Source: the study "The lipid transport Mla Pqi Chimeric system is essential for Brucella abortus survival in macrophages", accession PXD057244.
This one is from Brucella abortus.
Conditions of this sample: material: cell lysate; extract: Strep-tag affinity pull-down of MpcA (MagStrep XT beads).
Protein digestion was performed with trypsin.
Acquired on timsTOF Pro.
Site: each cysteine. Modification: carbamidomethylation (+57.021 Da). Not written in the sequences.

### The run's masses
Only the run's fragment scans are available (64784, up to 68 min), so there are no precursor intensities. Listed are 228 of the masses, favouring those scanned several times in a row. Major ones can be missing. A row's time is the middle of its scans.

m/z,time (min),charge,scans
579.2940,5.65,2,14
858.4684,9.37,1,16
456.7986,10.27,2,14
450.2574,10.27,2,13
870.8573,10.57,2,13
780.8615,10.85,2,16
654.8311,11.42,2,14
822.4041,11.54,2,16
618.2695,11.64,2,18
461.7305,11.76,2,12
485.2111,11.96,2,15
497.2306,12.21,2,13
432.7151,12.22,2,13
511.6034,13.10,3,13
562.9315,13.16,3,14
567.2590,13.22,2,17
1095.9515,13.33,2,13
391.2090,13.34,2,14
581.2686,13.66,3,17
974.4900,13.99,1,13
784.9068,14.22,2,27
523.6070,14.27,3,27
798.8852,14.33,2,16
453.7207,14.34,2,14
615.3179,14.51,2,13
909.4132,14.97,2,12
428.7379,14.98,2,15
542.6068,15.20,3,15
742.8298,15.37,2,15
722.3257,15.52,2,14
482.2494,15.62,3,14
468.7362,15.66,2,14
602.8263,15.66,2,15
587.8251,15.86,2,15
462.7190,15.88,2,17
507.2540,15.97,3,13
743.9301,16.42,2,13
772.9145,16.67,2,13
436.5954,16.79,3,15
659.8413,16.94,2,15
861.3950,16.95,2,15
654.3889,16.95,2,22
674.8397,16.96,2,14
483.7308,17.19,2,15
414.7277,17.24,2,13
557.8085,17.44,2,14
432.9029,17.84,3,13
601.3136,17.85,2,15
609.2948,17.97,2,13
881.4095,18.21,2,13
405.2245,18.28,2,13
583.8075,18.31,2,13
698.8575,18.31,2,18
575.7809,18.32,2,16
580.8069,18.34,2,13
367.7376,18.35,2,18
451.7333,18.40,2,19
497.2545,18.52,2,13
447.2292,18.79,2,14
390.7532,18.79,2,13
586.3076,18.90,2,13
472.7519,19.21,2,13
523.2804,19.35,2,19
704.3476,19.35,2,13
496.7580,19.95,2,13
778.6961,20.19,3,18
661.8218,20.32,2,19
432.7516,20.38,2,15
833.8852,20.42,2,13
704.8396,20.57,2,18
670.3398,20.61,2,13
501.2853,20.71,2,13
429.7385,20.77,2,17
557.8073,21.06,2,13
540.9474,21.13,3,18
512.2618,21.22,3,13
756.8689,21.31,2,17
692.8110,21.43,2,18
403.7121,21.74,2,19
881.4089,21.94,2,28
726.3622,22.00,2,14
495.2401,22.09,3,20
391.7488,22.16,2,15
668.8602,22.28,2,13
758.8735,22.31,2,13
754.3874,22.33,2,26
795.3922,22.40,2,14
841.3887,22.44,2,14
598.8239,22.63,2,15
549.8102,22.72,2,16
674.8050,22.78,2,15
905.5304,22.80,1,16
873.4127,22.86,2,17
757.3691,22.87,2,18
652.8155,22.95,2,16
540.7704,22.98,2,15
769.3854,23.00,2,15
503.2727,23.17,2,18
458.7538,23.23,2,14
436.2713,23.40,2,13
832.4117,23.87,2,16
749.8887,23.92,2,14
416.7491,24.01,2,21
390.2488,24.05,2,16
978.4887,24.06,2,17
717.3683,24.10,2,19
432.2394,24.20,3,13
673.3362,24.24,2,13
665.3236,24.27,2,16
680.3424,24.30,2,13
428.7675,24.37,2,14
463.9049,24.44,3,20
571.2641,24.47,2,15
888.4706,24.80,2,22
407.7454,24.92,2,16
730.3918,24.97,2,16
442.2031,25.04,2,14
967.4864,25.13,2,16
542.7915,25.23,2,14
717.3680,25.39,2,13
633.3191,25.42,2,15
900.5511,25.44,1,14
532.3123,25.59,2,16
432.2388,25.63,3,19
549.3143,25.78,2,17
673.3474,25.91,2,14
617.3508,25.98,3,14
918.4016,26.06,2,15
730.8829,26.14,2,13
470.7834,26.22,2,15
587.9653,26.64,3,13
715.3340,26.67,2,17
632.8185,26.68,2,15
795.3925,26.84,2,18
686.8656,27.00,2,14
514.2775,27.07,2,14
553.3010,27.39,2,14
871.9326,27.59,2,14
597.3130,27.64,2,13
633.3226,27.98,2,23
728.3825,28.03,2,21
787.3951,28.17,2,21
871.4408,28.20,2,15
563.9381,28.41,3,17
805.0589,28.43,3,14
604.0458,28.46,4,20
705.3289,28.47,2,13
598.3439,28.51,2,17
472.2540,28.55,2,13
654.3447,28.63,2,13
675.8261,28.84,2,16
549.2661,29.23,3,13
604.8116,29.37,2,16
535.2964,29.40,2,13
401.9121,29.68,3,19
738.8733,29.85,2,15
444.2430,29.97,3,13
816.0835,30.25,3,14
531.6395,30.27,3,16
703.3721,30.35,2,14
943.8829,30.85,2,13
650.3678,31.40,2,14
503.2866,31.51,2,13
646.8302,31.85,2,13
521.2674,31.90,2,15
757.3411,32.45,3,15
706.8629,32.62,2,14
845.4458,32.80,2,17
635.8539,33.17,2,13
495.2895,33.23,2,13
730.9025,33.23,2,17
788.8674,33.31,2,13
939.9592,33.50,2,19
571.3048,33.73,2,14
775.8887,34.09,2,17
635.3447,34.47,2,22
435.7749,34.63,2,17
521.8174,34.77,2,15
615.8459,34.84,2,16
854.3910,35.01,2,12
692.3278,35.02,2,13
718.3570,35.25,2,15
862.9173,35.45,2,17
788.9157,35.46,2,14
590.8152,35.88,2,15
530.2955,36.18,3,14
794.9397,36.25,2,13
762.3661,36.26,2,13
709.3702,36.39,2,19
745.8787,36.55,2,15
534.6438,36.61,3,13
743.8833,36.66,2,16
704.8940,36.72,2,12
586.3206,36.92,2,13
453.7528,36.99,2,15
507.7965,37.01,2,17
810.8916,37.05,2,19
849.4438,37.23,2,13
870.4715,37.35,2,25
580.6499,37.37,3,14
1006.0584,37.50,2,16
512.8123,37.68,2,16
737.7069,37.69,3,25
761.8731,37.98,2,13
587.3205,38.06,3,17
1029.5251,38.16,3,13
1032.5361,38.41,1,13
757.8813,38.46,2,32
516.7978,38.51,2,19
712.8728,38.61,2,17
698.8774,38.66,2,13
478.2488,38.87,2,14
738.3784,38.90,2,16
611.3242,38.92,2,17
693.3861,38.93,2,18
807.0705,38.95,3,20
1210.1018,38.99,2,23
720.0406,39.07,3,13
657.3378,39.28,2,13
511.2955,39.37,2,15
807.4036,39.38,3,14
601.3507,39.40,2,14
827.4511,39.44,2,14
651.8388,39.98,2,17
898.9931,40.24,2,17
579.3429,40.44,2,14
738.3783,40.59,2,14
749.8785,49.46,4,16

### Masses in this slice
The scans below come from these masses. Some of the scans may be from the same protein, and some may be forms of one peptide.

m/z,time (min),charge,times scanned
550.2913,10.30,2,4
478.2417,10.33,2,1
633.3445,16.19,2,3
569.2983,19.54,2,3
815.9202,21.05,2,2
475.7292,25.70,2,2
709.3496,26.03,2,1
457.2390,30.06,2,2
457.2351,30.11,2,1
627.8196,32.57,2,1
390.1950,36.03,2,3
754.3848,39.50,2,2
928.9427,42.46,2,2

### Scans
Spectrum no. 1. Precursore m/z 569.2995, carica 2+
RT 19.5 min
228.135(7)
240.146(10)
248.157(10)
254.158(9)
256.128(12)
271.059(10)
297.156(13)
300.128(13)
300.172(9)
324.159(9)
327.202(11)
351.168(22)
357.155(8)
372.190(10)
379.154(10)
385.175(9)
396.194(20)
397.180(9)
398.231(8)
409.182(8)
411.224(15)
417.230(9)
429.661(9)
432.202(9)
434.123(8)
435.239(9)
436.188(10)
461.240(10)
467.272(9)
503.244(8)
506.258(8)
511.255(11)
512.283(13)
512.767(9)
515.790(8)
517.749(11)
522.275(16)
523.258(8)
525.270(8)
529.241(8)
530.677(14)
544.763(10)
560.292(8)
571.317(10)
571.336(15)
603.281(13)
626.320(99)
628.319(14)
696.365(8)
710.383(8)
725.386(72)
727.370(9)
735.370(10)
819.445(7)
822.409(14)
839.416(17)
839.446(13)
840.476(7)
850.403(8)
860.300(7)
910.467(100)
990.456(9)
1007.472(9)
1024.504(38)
Matched peaks:
* 248.157 = y2
* 411.224 = y3
* 626.320 = y5
* 725.386 = y6
* 839.416 = y7
* 910.467 = y8
* 1024.504 = y9
* 512.767 = y9++
* 228.135 = b2
* 512.283 = b5
* 727.370 = b7
* 822.409 = y7-NH3
* 1007.472 = y9-NH3
* 396.194 = b4-NH3
* 560.292 = prec-H2O++
* 300.128 = NAN internal
* 372.190 = ANVS internal
First choice: LNANVSQYTK - confident

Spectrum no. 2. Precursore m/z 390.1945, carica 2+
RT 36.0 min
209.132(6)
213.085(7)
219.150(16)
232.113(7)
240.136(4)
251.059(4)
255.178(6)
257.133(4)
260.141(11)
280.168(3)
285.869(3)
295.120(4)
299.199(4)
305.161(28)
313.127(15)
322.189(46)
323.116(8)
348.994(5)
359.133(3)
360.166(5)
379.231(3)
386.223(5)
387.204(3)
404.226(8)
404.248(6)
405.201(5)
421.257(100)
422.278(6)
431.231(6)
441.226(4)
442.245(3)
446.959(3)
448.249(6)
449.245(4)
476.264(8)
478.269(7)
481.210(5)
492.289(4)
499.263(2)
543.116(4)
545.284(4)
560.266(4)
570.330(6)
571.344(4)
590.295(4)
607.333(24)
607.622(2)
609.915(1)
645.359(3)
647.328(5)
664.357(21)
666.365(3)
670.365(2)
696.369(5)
Matched peaks: nothing assigned
First choice: not identified

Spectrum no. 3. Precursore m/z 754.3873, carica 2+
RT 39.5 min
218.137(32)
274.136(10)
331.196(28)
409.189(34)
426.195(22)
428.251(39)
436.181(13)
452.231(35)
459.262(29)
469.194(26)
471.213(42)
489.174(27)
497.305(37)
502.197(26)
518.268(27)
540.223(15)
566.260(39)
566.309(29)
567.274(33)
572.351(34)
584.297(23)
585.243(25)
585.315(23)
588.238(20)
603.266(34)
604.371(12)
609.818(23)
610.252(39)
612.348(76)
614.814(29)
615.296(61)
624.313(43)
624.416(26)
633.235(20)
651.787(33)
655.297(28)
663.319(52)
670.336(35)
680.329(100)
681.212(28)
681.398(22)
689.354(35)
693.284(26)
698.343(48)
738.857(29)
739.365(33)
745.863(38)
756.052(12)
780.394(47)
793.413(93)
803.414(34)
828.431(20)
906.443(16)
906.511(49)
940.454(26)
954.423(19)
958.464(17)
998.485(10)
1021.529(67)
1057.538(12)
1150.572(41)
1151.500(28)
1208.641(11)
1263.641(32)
Matched peaks:
* 452.231 = y3
* 680.329 = y5
* 793.413 = y6
* 906.511 = y7
* 1021.529 = y8
* 1263.641 = y10
* 828.431 = b7
* 663.319 = y5-NH3
* 585.243 = b5-NH3
* 745.863 = prec-NH3++
First choice: LMNQDIIDLYNR - confident

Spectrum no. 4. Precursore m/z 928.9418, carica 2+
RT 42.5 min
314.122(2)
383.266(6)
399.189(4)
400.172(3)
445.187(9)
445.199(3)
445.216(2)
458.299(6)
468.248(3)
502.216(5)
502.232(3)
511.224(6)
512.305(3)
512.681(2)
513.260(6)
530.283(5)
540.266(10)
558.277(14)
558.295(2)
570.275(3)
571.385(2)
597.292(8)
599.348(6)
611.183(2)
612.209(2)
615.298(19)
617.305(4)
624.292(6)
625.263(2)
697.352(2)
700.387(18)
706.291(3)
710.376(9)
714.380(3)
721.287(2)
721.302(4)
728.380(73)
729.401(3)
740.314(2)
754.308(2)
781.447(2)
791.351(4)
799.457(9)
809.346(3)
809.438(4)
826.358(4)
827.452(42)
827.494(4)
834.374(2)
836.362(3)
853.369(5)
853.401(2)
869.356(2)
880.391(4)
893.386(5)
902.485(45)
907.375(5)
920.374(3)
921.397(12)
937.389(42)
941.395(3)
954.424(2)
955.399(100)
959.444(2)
Matched peaks: nothing assigned
First choice: no peptide assigned

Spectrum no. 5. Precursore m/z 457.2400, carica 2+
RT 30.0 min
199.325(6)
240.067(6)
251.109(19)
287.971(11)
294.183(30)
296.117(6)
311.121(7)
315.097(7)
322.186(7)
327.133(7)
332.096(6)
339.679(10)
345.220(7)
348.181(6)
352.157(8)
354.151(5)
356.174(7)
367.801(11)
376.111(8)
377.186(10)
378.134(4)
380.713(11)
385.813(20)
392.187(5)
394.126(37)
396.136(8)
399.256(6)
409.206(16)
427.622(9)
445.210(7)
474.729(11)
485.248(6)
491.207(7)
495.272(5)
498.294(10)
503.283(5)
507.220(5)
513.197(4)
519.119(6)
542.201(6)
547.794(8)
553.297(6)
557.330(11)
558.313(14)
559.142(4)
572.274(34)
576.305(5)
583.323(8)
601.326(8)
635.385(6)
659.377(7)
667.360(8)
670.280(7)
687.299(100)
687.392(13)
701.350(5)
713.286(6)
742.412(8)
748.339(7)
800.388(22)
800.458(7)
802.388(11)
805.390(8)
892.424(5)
Matched peaks:
* 294.183 = y2
* 409.206 = y3
* 572.274 = y4
* 687.299 = y5
* 800.388 = y6
* 392.187 = y3-NH3
* 670.280 = y5-NH3
* 394.126 = DYD internal
First choice: LIDYDFK - confident

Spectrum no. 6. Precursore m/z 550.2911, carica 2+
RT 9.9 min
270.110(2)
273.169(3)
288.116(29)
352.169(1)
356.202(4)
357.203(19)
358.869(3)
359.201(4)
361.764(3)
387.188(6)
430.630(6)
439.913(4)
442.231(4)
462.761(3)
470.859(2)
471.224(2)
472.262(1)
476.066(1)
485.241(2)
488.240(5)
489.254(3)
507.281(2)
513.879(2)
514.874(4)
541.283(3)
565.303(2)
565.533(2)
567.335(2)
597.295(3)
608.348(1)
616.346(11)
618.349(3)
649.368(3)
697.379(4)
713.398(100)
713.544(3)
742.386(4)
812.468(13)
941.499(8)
Matched peaks:
* 359.201 = y3
* 488.240 = y4
* 616.346 = y5
* 713.398 = y6
* 357.203 = y6++
* 812.468 = y7
* 941.499 = y8
* 288.116 = b3
* 387.188 = b4
* 471.224 = y4-NH3
* 270.110 = b3-H2O
* 541.283 = prec-H2O++
* 442.231 = PKES internal
First choice: SAEVPKESPR - confident

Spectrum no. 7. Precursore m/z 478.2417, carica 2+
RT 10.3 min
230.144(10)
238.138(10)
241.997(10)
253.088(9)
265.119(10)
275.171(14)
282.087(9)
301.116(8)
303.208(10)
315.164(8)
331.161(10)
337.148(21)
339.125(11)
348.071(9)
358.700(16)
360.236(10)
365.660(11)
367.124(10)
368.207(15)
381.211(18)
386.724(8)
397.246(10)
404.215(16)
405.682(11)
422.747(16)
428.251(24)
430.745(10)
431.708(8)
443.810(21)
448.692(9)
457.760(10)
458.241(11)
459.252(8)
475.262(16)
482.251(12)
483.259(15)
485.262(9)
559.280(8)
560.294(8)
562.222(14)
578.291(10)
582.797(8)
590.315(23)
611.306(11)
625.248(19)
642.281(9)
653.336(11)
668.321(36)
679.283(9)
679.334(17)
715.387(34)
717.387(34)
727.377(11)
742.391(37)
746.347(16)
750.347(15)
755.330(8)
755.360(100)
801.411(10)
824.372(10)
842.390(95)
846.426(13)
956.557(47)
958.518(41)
Matched peaks:
* 381.211 = y3
* 611.306 = y5
* 668.321 = y6
* 755.360 = y7
* 842.390 = y8
* 824.372 = y8-H2O
First choice: LSSGETYAK - confident

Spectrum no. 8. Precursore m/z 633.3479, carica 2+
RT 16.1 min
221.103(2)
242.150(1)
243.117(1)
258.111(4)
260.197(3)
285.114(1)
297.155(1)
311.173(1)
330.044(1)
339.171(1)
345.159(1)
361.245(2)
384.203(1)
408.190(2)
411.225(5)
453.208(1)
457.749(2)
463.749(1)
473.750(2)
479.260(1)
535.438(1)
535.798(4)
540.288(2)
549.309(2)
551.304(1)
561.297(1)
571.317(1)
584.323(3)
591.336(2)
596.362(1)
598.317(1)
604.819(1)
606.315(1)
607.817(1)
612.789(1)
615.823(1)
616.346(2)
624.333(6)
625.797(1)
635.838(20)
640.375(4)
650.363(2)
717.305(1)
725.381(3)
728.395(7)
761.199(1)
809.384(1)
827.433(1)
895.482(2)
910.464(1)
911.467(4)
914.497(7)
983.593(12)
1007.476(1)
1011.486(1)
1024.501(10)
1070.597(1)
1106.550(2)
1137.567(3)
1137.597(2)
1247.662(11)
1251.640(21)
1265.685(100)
Compared with scan 1, this peptide measures about 128.10 Da heavier. The peaks in common include that scan's y3, y6, y8 and y9. Moved by the same mass: that scan's b5 to 640.375 (b6 here).
Matched peaks:
* 411.225 = y3
* 725.381 = y6
* 910.464 = y8
* 1024.501 = y9
* 1137.597 = y10
* 640.375 = b6
* 1007.476 = y9-NH3
* 624.333 = prec-H2O++
* 1265.685 = prec
First choice: KLNANVSQYTK - probable

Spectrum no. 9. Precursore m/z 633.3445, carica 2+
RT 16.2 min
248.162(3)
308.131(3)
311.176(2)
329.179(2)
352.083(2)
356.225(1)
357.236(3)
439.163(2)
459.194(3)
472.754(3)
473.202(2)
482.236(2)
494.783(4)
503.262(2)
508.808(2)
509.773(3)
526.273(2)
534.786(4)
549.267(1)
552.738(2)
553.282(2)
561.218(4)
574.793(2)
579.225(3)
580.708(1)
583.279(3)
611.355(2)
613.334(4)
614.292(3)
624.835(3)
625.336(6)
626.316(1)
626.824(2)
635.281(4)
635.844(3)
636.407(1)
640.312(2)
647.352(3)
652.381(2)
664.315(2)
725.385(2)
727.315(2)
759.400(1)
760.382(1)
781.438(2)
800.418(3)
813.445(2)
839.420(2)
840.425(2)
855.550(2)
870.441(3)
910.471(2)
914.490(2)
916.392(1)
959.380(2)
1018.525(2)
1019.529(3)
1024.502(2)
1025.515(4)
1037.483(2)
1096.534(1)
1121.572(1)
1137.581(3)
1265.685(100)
The same precursor as scan 8 and at about the same time. The peaks in common include scan 8's y6, y8, y9 and y10.
Matched peaks:
* 248.162 = y2
* 626.316 = y5
* 725.385 = y6
* 839.420 = y7
* 910.471 = y8
* 1024.502 = y9
* 1137.581 = y10
* 356.225 = b3
* 1018.525 = b9
* 509.773 = b9++
* 624.835 = prec-NH3++
* 1265.685 = prec
First choice: KLNANVSQYTK - probable

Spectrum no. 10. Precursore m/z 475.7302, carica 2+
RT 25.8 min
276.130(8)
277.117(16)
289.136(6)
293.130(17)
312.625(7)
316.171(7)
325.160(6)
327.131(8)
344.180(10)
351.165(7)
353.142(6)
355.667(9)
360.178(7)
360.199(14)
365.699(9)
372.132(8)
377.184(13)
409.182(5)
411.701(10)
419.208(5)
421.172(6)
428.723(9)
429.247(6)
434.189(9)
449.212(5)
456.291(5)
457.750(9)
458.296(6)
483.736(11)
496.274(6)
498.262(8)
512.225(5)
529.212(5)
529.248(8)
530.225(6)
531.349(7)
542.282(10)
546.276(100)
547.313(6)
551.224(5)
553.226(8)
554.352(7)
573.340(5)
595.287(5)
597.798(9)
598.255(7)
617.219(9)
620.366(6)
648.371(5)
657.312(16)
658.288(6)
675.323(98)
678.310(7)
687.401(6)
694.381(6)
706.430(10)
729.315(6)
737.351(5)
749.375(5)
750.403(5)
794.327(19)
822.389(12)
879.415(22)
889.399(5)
Matched peaks:
* 360.199 = y3
* 546.276 = y4
* 675.323 = y5
* 822.389 = y6
* 411.701 = y6++
* 879.415 = y7
* 276.130 = b3
* 529.248 = y4-NH3
* 657.312 = y5-H2O
* 658.288 = y5-NH3
* 277.117 = FE internal
First choice: AGFEWQGR - confident

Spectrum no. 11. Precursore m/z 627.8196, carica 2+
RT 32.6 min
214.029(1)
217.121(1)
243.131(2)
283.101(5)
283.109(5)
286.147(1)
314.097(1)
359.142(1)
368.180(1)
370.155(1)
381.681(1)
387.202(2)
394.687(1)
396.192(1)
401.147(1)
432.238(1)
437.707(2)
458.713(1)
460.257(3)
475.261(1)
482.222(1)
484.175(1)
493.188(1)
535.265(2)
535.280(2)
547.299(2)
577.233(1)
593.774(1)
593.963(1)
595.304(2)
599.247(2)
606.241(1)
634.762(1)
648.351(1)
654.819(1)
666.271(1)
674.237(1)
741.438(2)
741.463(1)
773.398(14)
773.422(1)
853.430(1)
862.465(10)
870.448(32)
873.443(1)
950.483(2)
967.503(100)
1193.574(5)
Matched peaks:
* 547.299 = y4
* 773.398 = y6
* 387.202 = y6++
* 870.448 = y7
* 967.503 = y8
* 853.430 = y7-NH3
* 950.483 = y8-NH3
First choice: WTPPPEMIQR - probable

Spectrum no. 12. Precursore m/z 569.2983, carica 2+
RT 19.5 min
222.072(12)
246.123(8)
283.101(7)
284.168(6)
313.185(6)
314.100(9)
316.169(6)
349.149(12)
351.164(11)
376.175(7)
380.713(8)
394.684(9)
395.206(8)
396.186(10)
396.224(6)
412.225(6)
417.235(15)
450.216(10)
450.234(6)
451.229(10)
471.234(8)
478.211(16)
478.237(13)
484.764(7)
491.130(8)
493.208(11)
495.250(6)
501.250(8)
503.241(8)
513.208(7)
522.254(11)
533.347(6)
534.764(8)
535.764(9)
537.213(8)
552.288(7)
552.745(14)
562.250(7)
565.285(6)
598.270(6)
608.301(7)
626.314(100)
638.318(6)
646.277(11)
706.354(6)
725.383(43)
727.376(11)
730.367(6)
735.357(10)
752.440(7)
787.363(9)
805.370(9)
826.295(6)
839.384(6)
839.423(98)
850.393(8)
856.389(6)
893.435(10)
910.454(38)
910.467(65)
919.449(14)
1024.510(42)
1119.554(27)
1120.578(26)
Same precursor as scan 1 and at about the same time. Shared peaks include scan 1's b7, y5, y6, y7, y8 and y9.
Matched peaks:
* 626.314 = y5
* 725.383 = y6
* 839.423 = y7
* 910.467 = y8
* 1024.510 = y9
* 727.376 = b7
* 522.254 = y4-NH3
* 608.301 = y5-H2O
* 893.435 = y8-NH3
* 395.206 = b4-H2O
* 396.186 = b4-NH3
* 495.250 = b5-NH3
First choice: LNANVSQYTK - confident

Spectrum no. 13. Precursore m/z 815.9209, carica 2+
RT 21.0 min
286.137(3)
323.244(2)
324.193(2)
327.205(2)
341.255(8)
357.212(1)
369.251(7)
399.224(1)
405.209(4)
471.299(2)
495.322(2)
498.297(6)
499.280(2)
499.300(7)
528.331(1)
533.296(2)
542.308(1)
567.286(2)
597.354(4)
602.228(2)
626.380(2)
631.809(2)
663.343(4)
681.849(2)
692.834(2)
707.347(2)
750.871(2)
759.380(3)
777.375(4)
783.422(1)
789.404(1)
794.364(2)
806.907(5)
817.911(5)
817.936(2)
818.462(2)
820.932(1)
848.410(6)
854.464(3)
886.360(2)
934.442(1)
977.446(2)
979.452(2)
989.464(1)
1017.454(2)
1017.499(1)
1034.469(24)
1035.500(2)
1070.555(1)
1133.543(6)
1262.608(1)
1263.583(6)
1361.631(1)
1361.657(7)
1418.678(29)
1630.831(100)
Matched peaks:
* 405.209 = y3
* 533.296 = y4
* 777.375 = y6
* 848.410 = y7
* 977.446 = y8
* 1034.469 = y9
* 1133.543 = y10
* 567.286 = y10++
* 1262.608 = y11
* 1361.657 = y12
* 1418.678 = y13
* 759.380 = y14++
* 369.251 = b4
* 498.297 = b5
* 597.354 = b6
* 783.422 = b8
* 854.464 = b9
* 1017.454 = y9-NH3
* 750.871 = y14-NH3++
* 341.255 = a4
* 806.907 = prec-H2O++
* 1630.831 = prec
First choice: IVGVEVGEADEKETR - confident

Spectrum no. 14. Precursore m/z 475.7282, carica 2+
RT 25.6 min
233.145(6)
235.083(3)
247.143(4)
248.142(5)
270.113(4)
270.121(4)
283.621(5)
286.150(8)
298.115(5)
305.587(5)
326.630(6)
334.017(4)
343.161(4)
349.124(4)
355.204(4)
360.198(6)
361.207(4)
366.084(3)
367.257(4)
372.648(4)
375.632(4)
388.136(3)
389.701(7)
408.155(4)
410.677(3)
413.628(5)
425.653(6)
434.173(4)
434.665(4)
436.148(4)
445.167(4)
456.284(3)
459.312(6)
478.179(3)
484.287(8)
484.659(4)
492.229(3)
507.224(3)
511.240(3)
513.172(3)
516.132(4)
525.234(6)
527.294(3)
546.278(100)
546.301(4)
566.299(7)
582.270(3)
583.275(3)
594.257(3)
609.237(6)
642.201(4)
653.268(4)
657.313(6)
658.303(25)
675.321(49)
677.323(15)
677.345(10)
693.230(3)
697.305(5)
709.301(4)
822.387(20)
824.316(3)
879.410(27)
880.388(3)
Same precursor as scan 10 and at about the same time. Recurring here: that scan's y3, y4, y5, y6 and y7.
Matched peaks:
* 360.198 = y3
* 546.278 = y4
* 675.321 = y5
* 822.387 = y6
* 879.410 = y7
* 657.313 = y5-H2O
* 248.142 = a3
First choice: AGFEWQGR - confident

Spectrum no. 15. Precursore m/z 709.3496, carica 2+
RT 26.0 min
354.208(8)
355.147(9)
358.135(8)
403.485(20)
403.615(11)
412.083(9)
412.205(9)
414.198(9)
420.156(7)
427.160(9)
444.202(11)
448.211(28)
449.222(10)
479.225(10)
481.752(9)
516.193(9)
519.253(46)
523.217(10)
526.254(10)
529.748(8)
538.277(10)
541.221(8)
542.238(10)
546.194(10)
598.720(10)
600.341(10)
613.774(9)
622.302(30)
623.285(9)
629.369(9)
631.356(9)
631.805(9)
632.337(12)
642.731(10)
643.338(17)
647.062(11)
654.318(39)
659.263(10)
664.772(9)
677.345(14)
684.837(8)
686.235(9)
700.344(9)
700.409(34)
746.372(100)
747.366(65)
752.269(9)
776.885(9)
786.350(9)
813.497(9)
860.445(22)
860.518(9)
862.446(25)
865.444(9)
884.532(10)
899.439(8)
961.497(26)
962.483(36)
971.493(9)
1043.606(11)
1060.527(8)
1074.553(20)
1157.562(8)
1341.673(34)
Matched peaks: nothing assigned
First choice: unidentified

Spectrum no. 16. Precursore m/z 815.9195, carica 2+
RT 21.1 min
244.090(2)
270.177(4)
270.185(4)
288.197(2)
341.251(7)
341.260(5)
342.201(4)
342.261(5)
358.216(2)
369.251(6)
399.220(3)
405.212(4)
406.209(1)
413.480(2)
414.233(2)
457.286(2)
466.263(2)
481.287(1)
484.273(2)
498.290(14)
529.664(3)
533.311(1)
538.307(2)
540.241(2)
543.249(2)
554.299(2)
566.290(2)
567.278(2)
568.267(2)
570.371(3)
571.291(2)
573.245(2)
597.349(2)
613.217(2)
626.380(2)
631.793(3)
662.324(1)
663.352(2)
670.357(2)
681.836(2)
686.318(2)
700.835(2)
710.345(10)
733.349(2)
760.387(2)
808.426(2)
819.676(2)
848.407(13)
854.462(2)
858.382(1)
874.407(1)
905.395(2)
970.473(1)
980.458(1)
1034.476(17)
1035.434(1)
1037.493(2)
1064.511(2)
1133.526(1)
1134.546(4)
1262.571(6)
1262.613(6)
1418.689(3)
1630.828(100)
Same precursor as scan 13 and at about the same time. The peaks in common include that scan's b6, b9, y3, y7, y9, y10, y10++ and y13.
Matched peaks:
* 405.212 = y3
* 533.311 = y4
* 848.407 = y7
* 1034.476 = y9
* 1133.526 = y10
* 567.278 = y10++
* 1262.571 = y11
* 631.793 = y11++
* 1418.689 = y13
* 270.185 = b3
* 369.251 = b4
* 498.290 = b5
* 597.349 = b6
* 854.462 = b9
* 700.835 = y13-H2O++
* 1630.828 = prec
First choice: IVGVEVGEADEKETR - confident

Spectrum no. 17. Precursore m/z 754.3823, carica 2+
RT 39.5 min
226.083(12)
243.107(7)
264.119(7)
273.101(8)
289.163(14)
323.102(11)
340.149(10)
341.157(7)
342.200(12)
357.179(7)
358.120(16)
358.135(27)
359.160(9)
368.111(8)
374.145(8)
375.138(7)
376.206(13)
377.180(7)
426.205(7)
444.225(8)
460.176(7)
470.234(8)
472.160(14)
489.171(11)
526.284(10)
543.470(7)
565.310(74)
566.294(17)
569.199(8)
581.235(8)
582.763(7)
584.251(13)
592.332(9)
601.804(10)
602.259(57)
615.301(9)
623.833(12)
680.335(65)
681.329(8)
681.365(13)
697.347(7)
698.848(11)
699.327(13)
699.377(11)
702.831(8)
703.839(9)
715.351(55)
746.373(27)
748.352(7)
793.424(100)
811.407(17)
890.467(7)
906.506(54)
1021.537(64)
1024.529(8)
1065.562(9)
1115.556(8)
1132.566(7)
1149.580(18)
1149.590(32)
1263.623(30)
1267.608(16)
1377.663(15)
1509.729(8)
Same precursor as scan 3 and at about the same time. The peaks in common include scan 3's y5, y6, y7, y8 and y10.
Matched peaks:
* 289.163 = y2
* 565.310 = y4
* 680.335 = y5
* 793.424 = y6
* 906.506 = y7
* 1021.537 = y8
* 1149.590 = y9
* 1263.623 = y10
* 602.259 = b5
* 715.351 = b6
* 1132.566 = y9-NH3
* 566.294 = y9-H2O++
* 1377.663 = y11-NH3
* 341.157 = b3-H2O
* 584.251 = b5-H2O
* 697.347 = b6-H2O
* 811.407 = b7-NH3
* 243.107 = NQ internal
* 342.200 = DII internal
* 357.179 = QDI internal
* 358.135 = NQD internal
First choice: LMNQDIIDLYNR - confident

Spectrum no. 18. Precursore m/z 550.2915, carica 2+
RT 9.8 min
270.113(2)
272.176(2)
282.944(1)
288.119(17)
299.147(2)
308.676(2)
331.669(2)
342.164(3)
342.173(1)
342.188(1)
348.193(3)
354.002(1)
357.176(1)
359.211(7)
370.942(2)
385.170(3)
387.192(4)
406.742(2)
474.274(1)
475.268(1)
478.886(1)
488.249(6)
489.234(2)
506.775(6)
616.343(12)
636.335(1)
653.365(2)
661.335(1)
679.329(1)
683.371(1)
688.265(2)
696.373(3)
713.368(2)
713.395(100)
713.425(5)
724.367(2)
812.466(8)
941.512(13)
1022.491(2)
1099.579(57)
The same precursor as scan 6 and at about the same time. The peaks in common include that scan's b3, b4, y3, y4, y5, y6, y7 and y8.
Matched peaks:
* 272.176 = y2
* 359.211 = y3
* 488.249 = y4
* 616.343 = y5
* 308.676 = y5++
* 713.395 = y6
* 812.466 = y7
* 406.742 = y7++
* 941.512 = y8
* 506.775 = y9++
* 288.119 = b3
* 387.192 = b4
* 342.173 = y3-NH3
* 696.373 = y6-NH3
* 348.193 = y6-H2O++
* 270.113 = b3-H2O
* 1099.579 = prec
First choice: SAEVPKESPR - confident

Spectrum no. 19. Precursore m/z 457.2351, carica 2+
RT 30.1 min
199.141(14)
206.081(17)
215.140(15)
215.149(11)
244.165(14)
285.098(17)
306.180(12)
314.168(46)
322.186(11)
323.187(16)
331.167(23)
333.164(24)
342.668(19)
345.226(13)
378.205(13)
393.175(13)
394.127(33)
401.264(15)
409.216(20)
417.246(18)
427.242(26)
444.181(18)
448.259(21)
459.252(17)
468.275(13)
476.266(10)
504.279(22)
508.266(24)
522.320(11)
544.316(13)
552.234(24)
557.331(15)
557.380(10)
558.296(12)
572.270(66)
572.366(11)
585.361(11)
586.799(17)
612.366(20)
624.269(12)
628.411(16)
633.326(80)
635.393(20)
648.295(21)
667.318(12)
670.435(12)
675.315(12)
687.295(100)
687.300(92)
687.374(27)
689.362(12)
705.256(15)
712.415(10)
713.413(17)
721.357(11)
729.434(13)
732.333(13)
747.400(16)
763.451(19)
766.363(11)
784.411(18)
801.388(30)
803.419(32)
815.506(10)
Same precursor as scan 5 and at about the same time. Shared peaks include that scan's y3, y4 and y5.
Matched peaks:
* 409.216 = y3
* 572.270 = y4
* 687.300 = y5
First choice: LIDYDFK - probable

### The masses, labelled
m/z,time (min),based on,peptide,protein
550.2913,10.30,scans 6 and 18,SAEVPKESPR,"ABC transporter, periplasmic substrate-binding protein (Q578K5)"
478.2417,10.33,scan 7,LSSGETYAK,"ABC transporter, periplasmic substrate-binding protein (Q578K5)"
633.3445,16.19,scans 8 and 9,KLNANVSQYTK,"ABC transporter, periplasmic substrate-binding protein (Q578K5)"
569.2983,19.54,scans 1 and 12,LNANVSQYTK,"ABC transporter, periplasmic substrate-binding protein (Q578K5)"
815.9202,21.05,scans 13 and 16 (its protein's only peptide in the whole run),IVGVEVGEADEKETR,ogt (rests on one peptide)
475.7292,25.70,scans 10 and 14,AGFEWQGR,"Lipoprotein, hypothetical (Q57FW6)"
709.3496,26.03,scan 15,unassigned,-
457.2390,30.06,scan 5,LIDYDFK,"ABC transporter, periplasmic substrate-binding protein (Q578K5)"
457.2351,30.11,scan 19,LIDYDFK,"ABC transporter, periplasmic substrate-binding protein (Q578K5)"
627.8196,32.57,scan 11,WTPPPEMIQR,"Lipoprotein, hypothetical (Q57FW6)"
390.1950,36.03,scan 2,unassigned,-
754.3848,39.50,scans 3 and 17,LMNQDIIDLYNR,"Lipoprotein, hypothetical (Q57FW6)"
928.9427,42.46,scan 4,unassigned,-

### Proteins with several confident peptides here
- Scans 1, 5, 6, 7, 8, 9, 12, 18 and 19: 5 peptides of ABC transporter, periplasmic substrate-binding protein (BruAb2_0510, Q578K5). These scans cover residues 58-66, 195-205, 296-305 and 311-317 of its 341 residues.
- Scans 3, 10, 11, 14 and 17: 3 peptides of Lipoprotein, hypothetical (BruAb1_0050, Q57FW6). These scans cover residues 135-142, 154-163 and 220-231 of its 241 residues.